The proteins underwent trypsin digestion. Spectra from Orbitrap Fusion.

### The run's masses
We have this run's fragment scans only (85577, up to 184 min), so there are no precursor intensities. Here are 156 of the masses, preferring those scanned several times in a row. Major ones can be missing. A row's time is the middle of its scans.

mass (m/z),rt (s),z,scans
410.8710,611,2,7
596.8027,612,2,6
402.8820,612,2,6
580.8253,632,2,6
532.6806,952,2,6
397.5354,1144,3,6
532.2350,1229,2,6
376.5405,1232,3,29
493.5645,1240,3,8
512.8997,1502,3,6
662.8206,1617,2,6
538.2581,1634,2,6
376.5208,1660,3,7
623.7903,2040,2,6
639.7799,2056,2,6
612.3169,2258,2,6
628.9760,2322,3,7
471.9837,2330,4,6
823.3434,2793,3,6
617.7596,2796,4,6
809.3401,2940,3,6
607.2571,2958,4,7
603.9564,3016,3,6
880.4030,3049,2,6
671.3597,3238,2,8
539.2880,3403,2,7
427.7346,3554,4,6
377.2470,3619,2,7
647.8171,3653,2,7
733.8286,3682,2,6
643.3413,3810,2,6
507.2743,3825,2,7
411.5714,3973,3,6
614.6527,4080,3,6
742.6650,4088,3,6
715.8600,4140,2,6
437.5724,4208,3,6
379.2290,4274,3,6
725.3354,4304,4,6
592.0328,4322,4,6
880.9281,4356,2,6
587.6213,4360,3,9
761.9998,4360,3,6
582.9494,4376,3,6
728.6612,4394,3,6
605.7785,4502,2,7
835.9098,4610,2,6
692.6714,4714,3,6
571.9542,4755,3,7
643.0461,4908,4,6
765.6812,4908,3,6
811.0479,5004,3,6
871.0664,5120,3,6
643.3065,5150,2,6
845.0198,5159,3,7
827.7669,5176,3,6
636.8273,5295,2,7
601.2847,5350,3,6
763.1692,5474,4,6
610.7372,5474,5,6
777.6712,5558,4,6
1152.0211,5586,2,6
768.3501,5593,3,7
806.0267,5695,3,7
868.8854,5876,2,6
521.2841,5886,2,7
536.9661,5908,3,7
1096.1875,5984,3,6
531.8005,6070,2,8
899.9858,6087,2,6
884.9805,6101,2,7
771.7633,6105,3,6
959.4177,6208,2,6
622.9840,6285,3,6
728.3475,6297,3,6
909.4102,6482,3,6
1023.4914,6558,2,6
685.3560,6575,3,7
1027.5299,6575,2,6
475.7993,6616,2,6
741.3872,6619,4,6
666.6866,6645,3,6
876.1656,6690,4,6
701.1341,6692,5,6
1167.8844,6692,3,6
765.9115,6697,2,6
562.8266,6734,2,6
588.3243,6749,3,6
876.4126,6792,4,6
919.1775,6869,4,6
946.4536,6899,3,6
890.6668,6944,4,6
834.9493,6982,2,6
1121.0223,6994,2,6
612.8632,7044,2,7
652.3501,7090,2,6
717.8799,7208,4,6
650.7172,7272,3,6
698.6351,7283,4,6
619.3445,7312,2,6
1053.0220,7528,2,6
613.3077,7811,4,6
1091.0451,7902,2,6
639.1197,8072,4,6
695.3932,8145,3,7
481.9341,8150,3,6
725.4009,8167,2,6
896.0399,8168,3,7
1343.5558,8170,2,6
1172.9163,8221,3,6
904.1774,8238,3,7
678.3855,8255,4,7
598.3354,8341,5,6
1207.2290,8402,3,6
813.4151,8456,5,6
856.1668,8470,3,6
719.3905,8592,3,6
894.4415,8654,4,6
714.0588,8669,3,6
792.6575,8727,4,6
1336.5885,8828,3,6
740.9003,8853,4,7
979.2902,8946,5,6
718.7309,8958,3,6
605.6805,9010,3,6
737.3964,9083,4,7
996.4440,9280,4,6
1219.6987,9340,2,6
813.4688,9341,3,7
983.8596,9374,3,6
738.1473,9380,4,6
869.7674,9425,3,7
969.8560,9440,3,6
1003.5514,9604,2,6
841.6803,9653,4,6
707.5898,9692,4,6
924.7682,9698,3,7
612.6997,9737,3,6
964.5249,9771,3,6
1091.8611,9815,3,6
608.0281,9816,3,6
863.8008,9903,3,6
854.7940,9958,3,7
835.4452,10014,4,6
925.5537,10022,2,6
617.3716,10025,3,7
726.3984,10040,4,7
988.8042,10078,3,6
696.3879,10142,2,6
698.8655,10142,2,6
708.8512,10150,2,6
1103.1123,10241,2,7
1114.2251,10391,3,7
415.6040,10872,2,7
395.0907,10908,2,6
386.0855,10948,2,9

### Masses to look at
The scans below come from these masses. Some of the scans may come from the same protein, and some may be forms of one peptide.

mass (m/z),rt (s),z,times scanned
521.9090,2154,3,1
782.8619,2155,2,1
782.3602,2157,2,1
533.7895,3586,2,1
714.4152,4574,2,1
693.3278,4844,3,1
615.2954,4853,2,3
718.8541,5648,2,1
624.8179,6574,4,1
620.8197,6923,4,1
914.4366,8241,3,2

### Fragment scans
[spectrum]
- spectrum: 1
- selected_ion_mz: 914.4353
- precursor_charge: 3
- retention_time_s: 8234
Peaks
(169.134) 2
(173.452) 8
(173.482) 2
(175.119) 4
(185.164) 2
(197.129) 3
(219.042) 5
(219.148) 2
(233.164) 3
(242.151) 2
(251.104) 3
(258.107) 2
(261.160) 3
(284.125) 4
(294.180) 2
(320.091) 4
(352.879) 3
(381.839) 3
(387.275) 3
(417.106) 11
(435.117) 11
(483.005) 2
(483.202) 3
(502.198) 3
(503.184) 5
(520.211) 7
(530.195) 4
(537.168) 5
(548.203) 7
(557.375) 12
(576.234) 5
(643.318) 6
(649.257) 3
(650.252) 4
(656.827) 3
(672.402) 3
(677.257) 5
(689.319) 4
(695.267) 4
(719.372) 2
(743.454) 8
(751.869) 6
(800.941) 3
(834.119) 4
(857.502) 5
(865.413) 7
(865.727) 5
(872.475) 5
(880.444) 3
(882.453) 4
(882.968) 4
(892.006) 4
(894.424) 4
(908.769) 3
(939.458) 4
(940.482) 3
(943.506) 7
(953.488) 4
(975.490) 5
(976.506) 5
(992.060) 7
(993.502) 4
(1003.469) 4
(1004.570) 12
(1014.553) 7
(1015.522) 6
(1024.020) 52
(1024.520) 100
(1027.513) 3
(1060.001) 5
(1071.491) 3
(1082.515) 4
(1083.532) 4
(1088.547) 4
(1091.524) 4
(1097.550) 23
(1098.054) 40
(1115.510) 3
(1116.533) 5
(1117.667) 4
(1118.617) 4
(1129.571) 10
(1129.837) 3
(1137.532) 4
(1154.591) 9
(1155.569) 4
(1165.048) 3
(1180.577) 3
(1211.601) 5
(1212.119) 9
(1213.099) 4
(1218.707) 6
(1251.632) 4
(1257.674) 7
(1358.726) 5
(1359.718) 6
First choice: C[+58.0055]GTDLFPADYELTKDAAEADGILVR, very likely, 90%
Annotated peaks:
y19 2+ isotope: 1024.520
y19 2+: 1024.020
y20 2+ isotope: 1098.054
y20 2+: 1097.550
y5: 557.375
b4-H2O: 417.106
b4: 435.117
y11: 1129.571
b5: 548.203
y10: 1014.553
y12: 1257.674
y9: 943.506
y13 isotope: 1359.718
y13: 1358.726
b2: 219.042
y8: 872.475
y18 2+: 975.490
b6-H2O: 677.257
y22 2+: 1211.601
b3: 320.091
y16 2+: 882.453
b6: 695.267
b5-H2O: 530.195
y1: 175.119
y20-H2O 2+: 1088.547
PAD internal: 284.125
y6: 672.402
parent-NH3 3+: 908.769
y15 2+: 800.941
y3: 387.275
DAA internal: 258.107

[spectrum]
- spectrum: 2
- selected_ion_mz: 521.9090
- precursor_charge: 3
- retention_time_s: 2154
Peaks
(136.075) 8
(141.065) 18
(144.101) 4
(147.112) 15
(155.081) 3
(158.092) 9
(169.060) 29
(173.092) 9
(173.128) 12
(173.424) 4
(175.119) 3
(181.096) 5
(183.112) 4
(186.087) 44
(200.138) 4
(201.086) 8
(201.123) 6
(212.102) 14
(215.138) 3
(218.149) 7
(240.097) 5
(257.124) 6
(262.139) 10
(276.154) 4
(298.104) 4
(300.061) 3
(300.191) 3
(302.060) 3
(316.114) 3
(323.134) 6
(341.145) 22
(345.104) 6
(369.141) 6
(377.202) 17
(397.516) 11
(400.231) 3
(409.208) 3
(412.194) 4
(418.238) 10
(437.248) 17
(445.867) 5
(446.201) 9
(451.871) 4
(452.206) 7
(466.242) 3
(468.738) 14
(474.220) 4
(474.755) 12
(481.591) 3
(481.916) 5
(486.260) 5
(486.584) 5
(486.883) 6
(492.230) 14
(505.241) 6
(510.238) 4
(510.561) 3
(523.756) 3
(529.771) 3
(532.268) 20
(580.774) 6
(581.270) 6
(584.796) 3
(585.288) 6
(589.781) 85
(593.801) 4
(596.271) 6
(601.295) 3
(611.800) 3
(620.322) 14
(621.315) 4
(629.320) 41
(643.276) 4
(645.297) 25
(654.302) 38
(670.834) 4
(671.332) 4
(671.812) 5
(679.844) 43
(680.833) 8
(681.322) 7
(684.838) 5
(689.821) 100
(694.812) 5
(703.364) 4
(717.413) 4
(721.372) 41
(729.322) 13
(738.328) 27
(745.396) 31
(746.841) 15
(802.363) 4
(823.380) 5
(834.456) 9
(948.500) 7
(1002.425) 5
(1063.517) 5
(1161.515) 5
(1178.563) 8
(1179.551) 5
First choice: ANAEDDNITKDTEK, near certain, 99%
Annotated peaks:
y12 2+: 689.821
y10 2+: 589.781
b2: 186.087
y6: 721.372
y11 2+: 654.302
b2-NH3: 169.060
y13-NH3 2+: 738.328
y11-H2O 2+: 645.297
y9 2+: 532.268
y3: 377.202
y1: 147.112
y13 2+: 746.841
y5: 620.322
y4: 492.230
y8 2+: 474.755
AE-CO internal: 173.092
y7: 834.456
a2: 158.092
AE internal: 201.086
y10: 1178.563
y8: 948.500
b3: 257.124
y10-NH3 2+: 581.270
y10-H2O 2+: 580.774
b4-NH3: 369.141
DDN internal: 345.104
b3-NH3: 240.097
y10-NH3: 1161.515
y9: 1063.517
AED-H2O internal: 298.104
y6-H2O: 703.364
y4-H2O: 474.220
y2: 276.154
IT internal: 215.138
AED internal: 316.114
y9-NH3 2+: 523.756
y8-NH3 2+: 466.242

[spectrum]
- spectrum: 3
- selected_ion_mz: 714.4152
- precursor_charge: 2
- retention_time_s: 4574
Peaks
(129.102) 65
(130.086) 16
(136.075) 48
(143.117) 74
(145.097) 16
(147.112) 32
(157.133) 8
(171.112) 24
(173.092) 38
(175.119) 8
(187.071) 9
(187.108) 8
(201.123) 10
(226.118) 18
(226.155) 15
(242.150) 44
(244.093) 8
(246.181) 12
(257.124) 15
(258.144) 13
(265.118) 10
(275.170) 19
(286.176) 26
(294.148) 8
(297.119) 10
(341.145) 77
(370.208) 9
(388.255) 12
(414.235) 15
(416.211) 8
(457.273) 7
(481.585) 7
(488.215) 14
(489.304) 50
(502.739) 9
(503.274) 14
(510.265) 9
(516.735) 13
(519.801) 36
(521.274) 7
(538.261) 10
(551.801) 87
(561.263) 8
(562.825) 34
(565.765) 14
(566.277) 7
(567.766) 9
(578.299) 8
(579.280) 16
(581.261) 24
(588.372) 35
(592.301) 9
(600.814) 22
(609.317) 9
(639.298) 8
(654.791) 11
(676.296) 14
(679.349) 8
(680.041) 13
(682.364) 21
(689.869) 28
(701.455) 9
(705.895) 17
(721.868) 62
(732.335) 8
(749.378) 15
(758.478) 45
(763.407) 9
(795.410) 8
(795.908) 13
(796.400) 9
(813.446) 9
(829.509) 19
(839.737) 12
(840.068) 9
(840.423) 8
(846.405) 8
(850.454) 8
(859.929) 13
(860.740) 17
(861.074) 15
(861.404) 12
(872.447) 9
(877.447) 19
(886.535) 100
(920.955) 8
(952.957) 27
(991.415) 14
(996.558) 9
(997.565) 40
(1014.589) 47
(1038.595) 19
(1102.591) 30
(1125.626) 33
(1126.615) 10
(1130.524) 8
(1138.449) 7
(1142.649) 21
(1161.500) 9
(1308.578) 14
First choice: TAIQQGAGIVTIQK, near certain, 99%
Annotated peaks:
y9: 886.535
y1-H2O: 129.102
y4: 489.304
y10: 1014.589
y7: 758.478
AGI internal: 242.150
y10-NH3: 997.565
b2: 173.092
y5: 588.372
y11-H2O 2+: 562.825
y11-NH3: 1125.626
y1: 147.112
b3: 286.176
y11: 1142.649
y2: 275.170
y8: 829.509
parent-NH3 2+: 705.895
y1-NH3: 130.086
a2: 145.097
b4: 414.235
QGA internal: 257.124
y2-NH3: 258.144
y3: 388.255
y6: 701.455
IQQ internal: 370.208

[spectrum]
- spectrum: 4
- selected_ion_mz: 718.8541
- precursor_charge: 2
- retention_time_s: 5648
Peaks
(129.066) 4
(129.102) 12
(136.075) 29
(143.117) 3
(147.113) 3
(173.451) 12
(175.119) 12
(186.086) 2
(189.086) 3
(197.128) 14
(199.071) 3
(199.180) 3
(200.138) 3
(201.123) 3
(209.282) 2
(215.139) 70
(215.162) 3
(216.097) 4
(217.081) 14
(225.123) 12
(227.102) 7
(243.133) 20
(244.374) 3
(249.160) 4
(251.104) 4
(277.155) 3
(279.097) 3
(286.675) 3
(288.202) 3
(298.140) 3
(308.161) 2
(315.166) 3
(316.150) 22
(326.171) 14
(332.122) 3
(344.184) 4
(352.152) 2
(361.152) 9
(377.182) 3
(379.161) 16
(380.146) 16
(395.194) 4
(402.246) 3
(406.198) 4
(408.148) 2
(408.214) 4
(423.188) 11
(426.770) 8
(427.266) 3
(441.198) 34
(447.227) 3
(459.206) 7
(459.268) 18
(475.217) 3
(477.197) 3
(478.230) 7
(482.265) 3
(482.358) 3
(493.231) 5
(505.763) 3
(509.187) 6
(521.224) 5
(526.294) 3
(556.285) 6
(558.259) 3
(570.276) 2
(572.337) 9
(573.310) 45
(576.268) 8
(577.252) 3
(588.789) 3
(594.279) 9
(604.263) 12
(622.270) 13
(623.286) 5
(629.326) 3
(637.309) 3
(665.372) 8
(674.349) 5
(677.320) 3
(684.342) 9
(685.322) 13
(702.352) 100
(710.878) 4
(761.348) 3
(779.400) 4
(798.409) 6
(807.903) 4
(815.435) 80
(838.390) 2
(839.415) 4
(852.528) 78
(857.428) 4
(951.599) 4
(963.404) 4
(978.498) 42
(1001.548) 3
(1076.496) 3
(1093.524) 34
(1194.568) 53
First choice: EITDYLENGNIR, near certain, 99%
Annotated peaks:
y6: 702.352
y7: 815.435
a2: 215.139
y10: 1194.568
y5: 573.310
y8: 978.498
y9: 1093.524
b4-H2O: 441.198
imm(Y): 136.075
b2: 243.133
y4: 459.268
TDY internal: 380.146
b3-H2O: 326.171
TD internal: 217.081
b5: 622.270
y6-NH3: 685.322
y1: 175.119
b2-H2O: 225.123
b5-H2O: 604.263
a5: 594.279
y6-H2O: 684.342
b4: 459.206
y7-NH3: 798.409
y5-NH3: 556.285
ITDY internal: 493.231
DYLE internal: 521.224
YLE internal: 406.198
DY-CO internal: 251.104
YL-CO internal: 249.160
b3: 344.184
y2: 288.202
YL internal: 277.155
y9-NH3: 1076.496
TD-CO internal: 189.086
DY internal: 279.097
y10-H2O 2+: 588.789
y3: 402.246
TD-H2O internal: 199.071

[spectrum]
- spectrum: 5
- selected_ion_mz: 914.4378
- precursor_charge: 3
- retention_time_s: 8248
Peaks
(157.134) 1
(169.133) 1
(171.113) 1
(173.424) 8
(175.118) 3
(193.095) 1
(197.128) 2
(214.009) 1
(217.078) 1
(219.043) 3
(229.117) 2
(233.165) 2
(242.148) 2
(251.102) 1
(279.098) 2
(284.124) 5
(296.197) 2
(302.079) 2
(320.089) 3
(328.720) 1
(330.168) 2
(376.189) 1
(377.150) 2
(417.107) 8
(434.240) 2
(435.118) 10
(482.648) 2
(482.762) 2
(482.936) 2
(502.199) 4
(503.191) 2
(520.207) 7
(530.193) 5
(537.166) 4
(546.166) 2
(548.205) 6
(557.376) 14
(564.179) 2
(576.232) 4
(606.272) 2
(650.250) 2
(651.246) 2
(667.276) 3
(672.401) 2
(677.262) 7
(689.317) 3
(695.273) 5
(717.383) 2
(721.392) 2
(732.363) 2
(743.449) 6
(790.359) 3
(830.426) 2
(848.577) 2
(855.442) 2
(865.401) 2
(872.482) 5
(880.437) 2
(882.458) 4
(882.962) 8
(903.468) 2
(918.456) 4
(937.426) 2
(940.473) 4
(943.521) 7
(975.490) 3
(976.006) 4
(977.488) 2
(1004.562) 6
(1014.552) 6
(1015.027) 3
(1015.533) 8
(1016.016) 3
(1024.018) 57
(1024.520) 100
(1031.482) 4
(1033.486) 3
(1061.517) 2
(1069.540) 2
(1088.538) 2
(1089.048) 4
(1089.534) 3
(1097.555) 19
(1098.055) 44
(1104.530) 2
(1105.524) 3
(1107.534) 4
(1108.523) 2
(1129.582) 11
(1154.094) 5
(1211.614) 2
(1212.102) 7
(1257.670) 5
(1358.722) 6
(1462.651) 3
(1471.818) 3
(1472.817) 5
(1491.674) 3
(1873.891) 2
Same precursor as scan 1 and at about the same time. The peaks in common include scan 1's y11, y12, y13, y16 2+, y18 2+, y19 2+, y20 2+ and y22 2+.
First choice: C[+58.0055]GTDLFPADYELTKDAAEADGILVR, very likely, 90%
Annotated peaks:
y19 2+ isotope: 1024.520
y19 2+: 1024.018
y20 2+ isotope: 1098.055
y20 2+: 1097.555
y5: 557.376
y11: 1129.582
b4: 435.118
b4-H2O: 417.107
y16 2+ isotope: 882.962
y9: 943.521
a5: 520.207
b6-H2O: 677.262
y13: 1358.722
y10: 1014.552
y7: 743.449
b5: 548.205
b5-H2O: 530.193
y12: 1257.670
y8: 872.482
b6: 695.273
PAD internal: 284.124
y21 2+: 1154.094
y14 isotope: 1472.817
y16 2+: 882.458
PADYE internal: 576.232
y20-NH3 2+: 1089.048
b2: 219.043
b3: 320.089
PADYEL internal: 689.317
y14: 1471.818
a6: 667.276
y19-H2O 2+: 1015.027
y1: 175.118
y18 2+: 975.490
y20-H2O 2+: 1088.538
y22 2+: 1211.614
y8-NH3: 855.442
b3-H2O: 302.079
TDL internal: 330.168
y6: 672.401

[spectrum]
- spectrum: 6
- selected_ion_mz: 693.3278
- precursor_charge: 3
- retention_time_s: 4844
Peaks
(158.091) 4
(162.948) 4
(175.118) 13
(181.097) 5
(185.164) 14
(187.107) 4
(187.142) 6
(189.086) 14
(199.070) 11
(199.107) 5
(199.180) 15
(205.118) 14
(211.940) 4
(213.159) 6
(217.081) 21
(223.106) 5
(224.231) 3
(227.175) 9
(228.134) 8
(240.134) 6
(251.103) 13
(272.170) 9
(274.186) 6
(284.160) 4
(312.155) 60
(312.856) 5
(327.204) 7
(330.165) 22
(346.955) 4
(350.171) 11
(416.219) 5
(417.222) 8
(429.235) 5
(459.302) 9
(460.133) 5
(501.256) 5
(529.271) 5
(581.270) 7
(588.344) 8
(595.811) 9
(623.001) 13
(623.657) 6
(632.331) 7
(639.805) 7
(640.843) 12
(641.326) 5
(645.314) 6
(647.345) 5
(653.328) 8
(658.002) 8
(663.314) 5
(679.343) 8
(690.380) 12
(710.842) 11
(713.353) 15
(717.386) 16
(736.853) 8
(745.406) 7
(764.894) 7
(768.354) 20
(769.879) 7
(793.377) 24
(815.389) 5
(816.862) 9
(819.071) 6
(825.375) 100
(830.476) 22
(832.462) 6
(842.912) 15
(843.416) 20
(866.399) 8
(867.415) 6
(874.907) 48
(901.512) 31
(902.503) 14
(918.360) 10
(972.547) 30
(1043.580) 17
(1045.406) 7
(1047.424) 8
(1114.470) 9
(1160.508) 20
First choice: DTLVNDDDM[Oxidation]AAALEEGKVR, near certain, 99%
Annotated peaks:
y15 2+: 825.375
b3-H2O: 312.155
y16 2+: 874.907
y8: 901.512
y9: 972.547
y15-CH4SO 2+: 793.377
b3: 330.165
y7: 830.476
b2: 217.081
y16-CH4SO 2+ isotope: 843.416
y14 2+: 768.354
y10: 1043.580
y6: 717.386
y16-CH4SO 2+: 842.912
LV-CO internal: 185.164
a2: 189.086
y1: 175.118
b2-H2O: 199.070
y13 2+: 710.842
y4: 459.302
y15-NH3 2+: 816.862
y11 2+: 595.811
y5: 588.344
y12 2+: 653.328
y16-NH3 2+: 866.399
LVN internal: 327.204
LV internal: 213.159
y2: 274.186
b4: 429.235
NDDD internal: 460.133
y1-NH3: 158.091

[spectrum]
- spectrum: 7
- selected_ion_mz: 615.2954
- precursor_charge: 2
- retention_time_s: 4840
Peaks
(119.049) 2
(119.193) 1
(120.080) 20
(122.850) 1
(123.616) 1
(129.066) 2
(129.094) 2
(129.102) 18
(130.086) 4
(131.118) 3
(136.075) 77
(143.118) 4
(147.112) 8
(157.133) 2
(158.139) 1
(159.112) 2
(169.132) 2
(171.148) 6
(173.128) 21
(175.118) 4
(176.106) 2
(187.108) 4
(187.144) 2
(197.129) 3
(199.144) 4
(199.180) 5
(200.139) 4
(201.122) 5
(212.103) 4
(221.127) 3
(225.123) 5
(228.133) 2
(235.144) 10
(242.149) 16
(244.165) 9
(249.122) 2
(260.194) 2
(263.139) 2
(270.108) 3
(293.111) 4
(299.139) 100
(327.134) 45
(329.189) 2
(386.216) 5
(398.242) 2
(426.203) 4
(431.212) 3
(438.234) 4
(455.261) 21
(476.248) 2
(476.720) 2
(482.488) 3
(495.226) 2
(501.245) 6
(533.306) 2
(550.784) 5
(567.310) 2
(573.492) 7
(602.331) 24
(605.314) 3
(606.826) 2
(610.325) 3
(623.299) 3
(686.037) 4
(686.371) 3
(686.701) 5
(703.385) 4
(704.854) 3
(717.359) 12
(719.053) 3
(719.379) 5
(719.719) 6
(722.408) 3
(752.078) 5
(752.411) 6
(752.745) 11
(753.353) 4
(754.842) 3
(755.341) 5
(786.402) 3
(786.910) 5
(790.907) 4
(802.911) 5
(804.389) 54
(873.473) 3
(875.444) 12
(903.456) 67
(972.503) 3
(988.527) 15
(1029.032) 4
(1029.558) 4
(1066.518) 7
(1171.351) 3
First choice: YYVSDFPNPK, near certain, 99%
Annotated peaks:
a2: 299.139
imm(Y): 136.075
y8: 903.456
y7: 804.389
b2: 327.134
y5: 602.331
y4: 455.261
imm(F): 120.080
y1-H2O: 129.102
y6: 717.359
YV-CO internal: 235.144
y2: 244.165
y1: 147.112
y9: 1066.518
VS internal: 187.108
PN internal: 212.103
y4-NH3: 438.234
b3: 426.203
y1-NH3: 130.086
VS-CO internal: 159.112
YV internal: 263.139
b4-H2O: 495.226

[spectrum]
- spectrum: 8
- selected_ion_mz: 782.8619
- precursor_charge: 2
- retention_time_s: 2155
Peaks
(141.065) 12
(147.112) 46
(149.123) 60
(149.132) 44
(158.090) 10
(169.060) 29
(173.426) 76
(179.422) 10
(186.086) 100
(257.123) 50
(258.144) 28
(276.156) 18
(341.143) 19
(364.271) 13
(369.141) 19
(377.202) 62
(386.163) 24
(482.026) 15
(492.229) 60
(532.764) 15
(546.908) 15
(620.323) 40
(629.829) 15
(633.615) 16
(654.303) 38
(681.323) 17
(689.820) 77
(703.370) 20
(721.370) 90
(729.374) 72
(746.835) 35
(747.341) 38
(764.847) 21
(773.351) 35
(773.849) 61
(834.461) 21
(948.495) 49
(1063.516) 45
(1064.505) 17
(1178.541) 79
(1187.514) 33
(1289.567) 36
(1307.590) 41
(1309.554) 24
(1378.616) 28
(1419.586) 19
First choice: ANAEDDNITKDTEK selected as M+1, near certain, 99%
Annotated peaks:
b2: 186.086
y6: 721.370
y10: 1178.541
y12 2+: 689.820
y3: 377.202
parent-NH3 2+: 773.849
y4: 492.229
b3: 257.123
y8: 948.495
y1: 147.112
y9: 1063.516
y11: 1307.590
y5: 620.323
y13 2+ isotope: 747.341
y11 2+: 654.303
y11-H2O: 1289.567
parent-H2O 2+: 773.351
y13 2+: 746.835
b11: 1187.514
b2-NH3: 169.060
y12: 1378.616
y2-H2O: 258.144
b4: 386.163
y7: 834.461
y6-H2O: 703.370
b4-NH3: 369.141
y2: 276.156
a2: 158.090

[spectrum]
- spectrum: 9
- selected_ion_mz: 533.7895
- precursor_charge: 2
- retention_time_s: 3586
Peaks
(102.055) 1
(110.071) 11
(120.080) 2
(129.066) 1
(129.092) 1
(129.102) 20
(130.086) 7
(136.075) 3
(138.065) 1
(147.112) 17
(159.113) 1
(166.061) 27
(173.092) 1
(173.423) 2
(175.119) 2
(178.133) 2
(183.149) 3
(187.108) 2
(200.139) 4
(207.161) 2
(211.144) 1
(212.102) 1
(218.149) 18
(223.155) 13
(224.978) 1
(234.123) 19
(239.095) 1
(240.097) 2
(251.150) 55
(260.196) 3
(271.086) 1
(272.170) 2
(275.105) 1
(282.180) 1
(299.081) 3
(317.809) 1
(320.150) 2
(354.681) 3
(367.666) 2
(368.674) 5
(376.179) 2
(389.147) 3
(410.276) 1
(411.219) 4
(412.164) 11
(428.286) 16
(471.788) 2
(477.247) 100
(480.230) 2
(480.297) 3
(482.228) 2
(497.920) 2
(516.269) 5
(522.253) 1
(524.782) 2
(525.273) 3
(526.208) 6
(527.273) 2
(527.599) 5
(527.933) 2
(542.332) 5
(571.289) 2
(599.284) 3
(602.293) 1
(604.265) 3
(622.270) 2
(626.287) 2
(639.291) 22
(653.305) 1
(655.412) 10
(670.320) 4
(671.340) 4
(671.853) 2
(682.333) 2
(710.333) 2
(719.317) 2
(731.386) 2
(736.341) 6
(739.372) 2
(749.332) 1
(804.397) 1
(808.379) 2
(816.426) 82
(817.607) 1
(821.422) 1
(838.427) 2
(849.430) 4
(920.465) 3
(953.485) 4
First choice: IHC[+58.0055]LNPIAK, very likely, 90%
Annotated peaks:
y8 2+: 477.247
y7: 816.426
b2: 251.150
b5: 639.291
y1-H2O: 129.102
y2: 218.149
y1: 147.112
y4: 428.286
a2: 223.155
imm(H): 110.071
b3: 412.164
y6: 655.412
y1-NH3: 130.086
HC[+58.0055]LN internal: 526.208
b6: 736.341
b6 2+: 368.674
y5: 542.332
y2-H2O: 200.139
y8: 953.485
b7: 849.430
b8: 920.465
C[+58.0055]LN internal: 389.147
HC[+58.0055] internal: 299.081
parent-NH3 2+: 525.273
PI-CO internal: 183.149
b5 2+: 320.150
parent-H2O 2+: 524.782
b5-NH3: 622.270
b6-NH3: 719.317
C[+58.0055]L internal: 275.105
PIA internal: 282.180
NP internal: 212.102
PI internal: 211.144
HC[+58.0055]-CO internal: 271.086
y4-H2O: 410.276

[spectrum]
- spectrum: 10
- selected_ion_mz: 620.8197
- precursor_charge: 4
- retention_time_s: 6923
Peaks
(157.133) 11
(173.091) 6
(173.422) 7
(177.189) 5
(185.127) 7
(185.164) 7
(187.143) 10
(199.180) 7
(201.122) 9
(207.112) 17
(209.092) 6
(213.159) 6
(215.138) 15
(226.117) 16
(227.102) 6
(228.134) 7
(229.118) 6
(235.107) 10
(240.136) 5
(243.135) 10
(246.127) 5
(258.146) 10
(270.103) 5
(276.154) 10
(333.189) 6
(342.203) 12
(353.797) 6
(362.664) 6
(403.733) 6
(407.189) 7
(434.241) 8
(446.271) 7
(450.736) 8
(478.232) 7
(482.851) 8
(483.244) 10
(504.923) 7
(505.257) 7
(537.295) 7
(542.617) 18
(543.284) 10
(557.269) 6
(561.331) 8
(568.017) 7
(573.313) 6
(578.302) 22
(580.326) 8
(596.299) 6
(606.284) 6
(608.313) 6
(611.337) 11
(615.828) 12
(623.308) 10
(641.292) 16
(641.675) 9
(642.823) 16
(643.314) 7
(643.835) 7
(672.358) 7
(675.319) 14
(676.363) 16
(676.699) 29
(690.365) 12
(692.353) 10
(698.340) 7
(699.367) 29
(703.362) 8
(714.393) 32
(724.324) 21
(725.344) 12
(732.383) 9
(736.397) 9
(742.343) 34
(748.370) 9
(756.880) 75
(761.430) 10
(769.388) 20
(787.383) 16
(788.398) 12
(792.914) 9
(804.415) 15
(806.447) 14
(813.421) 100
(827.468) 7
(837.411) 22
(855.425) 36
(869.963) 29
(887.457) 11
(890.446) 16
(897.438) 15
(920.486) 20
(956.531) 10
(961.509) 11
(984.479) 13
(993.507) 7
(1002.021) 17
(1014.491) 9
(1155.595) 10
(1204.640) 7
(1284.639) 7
First choice: DKYAYTLLDLEHKAEEATIEK, near certain, 99%
Annotated peaks:
y14 2+: 813.421
y13 2+: 756.880
b7: 855.425
b6: 742.343
y12 2+: 699.367
y15 2+: 869.963
b7-H2O: 837.411
y10 2+: 578.302
b6-H2O: 724.324
y16 2+: 920.486
y14 3+: 542.617
YA-CO internal: 207.112
y17 2+: 1002.021
y11 2+: 642.823
y8: 890.446
b5: 641.292
b2-H2O: 226.117
TL internal: 215.138
y14-H2O 2+: 804.415
y6: 690.365
LLD internal: 342.203
TL-CO internal: 187.143
y10: 1155.595
y2: 276.154
y2-H2O: 258.146
YA internal: 235.107
LE internal: 243.135
y13-NH3 2+: 748.370
LD-CO internal: 201.122
y5: 561.331
y13 3+ isotope: 505.257
y11: 1284.639
b3: 407.189
y17-NH3 2+: 993.507
y6-H2O: 672.358
b4: 478.232
y13 3+: 504.923
LD internal: 229.118
AT internal: 173.091
b2-NH3: 227.102
b6-H2O 2+: 362.664

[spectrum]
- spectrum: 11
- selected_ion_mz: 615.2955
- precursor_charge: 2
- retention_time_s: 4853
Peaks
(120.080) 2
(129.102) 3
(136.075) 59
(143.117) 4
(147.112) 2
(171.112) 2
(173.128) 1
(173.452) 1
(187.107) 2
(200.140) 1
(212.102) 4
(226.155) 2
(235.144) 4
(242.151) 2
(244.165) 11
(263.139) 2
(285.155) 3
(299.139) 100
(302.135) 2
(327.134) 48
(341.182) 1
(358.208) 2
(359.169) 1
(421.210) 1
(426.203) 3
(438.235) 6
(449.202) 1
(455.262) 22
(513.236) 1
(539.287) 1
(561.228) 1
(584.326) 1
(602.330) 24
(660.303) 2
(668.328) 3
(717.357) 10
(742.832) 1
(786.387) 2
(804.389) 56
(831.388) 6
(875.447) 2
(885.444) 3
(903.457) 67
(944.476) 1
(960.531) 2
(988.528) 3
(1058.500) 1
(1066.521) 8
Same precursor as scan 7 and at about the same time. Shared peaks include that scan's y1, y2, y4, y5, y6, y7, y8 and y9.
First choice: YYVSDFPNPK, near certain, 99%
Annotated peaks:
a2: 299.139
y8: 903.457
imm(Y): 136.075
y7: 804.389
b2: 327.134
y5: 602.330
y4: 455.262
y2: 244.165
y6: 717.357
y9: 1066.521
y4-NH3: 438.235
PN internal: 212.102
YV-CO internal: 235.144
y1-H2O: 129.102
b3: 426.203
y8-H2O: 885.444
VS internal: 187.107
y2-H2O: 226.155
imm(F): 120.080
y3: 358.208
VSD internal: 302.135
y1: 147.112
YV internal: 263.139
VSDF internal: 449.202
y3-NH3: 341.182
b4: 513.236
FPN internal: 359.169

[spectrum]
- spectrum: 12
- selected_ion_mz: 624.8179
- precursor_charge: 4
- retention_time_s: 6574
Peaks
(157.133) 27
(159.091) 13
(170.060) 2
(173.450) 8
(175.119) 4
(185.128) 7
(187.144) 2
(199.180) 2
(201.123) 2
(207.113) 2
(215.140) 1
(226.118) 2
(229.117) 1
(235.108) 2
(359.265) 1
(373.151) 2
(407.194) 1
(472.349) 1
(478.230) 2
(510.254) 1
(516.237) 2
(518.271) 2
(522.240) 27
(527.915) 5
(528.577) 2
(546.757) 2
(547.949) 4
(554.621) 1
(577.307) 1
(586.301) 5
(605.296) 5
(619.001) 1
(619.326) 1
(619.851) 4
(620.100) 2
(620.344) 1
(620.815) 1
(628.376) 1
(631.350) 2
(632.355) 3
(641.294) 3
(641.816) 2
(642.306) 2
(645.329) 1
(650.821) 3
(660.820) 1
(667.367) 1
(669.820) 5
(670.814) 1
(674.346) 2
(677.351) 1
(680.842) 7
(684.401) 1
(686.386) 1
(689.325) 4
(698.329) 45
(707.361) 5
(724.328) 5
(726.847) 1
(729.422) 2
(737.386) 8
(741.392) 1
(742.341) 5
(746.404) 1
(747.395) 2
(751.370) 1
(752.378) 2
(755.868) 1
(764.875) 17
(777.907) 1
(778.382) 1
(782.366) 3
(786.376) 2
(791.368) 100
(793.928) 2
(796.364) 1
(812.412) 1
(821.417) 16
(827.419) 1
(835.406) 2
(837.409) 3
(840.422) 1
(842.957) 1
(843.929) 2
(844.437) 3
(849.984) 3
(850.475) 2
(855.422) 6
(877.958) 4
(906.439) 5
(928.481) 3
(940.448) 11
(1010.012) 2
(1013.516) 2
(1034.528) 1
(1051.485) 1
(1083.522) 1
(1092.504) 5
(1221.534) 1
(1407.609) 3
First choice: DKYAYTLLDLEHKAEESTIEK, near certain, 99%
Annotated peaks:
y13 2+: 764.875
y14 2+: 821.417
b7: 855.422
y12 2+: 707.361
b6: 742.341
y10 2+: 586.301
y8: 906.439
b6-H2O: 724.328
y15 2+: 877.958
y6-NH3: 689.325
y14 3+: 547.949
y16 2+: 928.481
b7-H2O: 837.409
y11 2+: 650.821
b5: 641.294
b2-H2O: 226.118
y11-NH3 2+: 642.306
y17 2+: 1010.012
b4: 478.230
y11-H2O 2+: 641.816
y7: 835.406
y9: 1034.528
b14 3+: 554.621
b3: 407.194
b9: 1083.522
y14-H2O 2+: 812.412
y13-H2O 2+: 755.868
y16 3+: 619.326
y13 3+: 510.254

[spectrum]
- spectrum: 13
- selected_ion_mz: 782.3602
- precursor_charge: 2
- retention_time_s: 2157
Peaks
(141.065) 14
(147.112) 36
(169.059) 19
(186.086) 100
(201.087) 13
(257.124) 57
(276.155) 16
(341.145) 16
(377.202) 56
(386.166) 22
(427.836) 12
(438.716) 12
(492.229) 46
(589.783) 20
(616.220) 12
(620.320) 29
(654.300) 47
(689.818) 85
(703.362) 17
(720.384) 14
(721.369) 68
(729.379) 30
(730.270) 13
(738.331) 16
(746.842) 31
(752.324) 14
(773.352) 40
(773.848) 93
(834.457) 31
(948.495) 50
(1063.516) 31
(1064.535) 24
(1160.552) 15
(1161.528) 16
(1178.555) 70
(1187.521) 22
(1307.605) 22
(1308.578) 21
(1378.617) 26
Same neutral mass as scan 2, in a different charge state and at about the same time. The peaks in common include scan 2's y7, y8, y9, y10, y10 2+, y11 2+, y12 2+ and y13 2+.
First choice: ANAEDDNITKDTEK, near certain, 99%
Annotated peaks:
b2: 186.086
parent-NH3 2+: 773.848
y12 2+: 689.818
y10: 1178.555
y6: 721.369
b3: 257.124
y3: 377.202
y8: 948.495
y11 2+: 654.300
y4: 492.229
parent-H2O 2+: 773.352
y1: 147.112
y7: 834.457
y13 2+: 746.842
y9: 1063.516
y5: 620.320
y12: 1378.617
b4: 386.166
y11: 1307.605
b11: 1187.521
y10 2+: 589.783
b2-NH3: 169.059
y6-H2O: 703.362
y2: 276.155
y10-NH3: 1161.528
y13-NH3 2+: 738.331
y10-H2O: 1160.552
b7: 730.270
AE internal: 201.087
b6: 616.220

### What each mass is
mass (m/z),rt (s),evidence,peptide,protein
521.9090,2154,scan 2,ANAEDDNITKDTEK,D-3-phosphoglycerate dehydrogenase (A0A3E2VJQ4)
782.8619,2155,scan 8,ANAEDDNITKDTEK selected as M+1,D-3-phosphoglycerate dehydrogenase (A0A3E2VJQ4)
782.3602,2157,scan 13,ANAEDDNITKDTEK,D-3-phosphoglycerate dehydrogenase (A0A3E2VJQ4)
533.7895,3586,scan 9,IHC[+58.0055]LNPIAK,D-3-phosphoglycerate dehydrogenase (A0A3E2VJQ4)
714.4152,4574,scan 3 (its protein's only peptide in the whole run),TAIQQGAGIVTIQK,"ABC transporter, solute-binding protein (C0CUW3) (rests on one peptide)"
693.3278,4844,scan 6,DTLVNDDDM[Oxidation]AAALEEGKVR,D-3-phosphoglycerate dehydrogenase (A0A3E2VJQ4)
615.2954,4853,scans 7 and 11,YYVSDFPNPK,D-3-phosphoglycerate dehydrogenase (A0A3E2VJQ4)
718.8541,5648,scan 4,EITDYLENGNIR,a variant or close relative of D-3-phosphoglycerate dehydrogenase (A0A3E2VJQ4)
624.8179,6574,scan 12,DKYAYTLLDLEHKAEESTIEK,a variant or close relative of D-3-phosphoglycerate dehydrogenase (A0A3E2VJQ4)
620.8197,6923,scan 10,DKYAYTLLDLEHKAEEATIEK,D-3-phosphoglycerate dehydrogenase (A0A3E2VJQ4)
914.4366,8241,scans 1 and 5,C[+58.0055]GTDLFPADYELTKDAAEADGILVR,D-3-phosphoglycerate dehydrogenase (A0A3E2VJQ4)

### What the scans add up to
- Scans 1, 2, 4, 5, 6, 7, 8, 9, 10, 11, 12 and 13: 8 peptides of D-3-phosphoglycerate dehydrogenase (ABID13_005657, A0A3E2VJQ4, Enterocloster citroniae) or of its close relatives.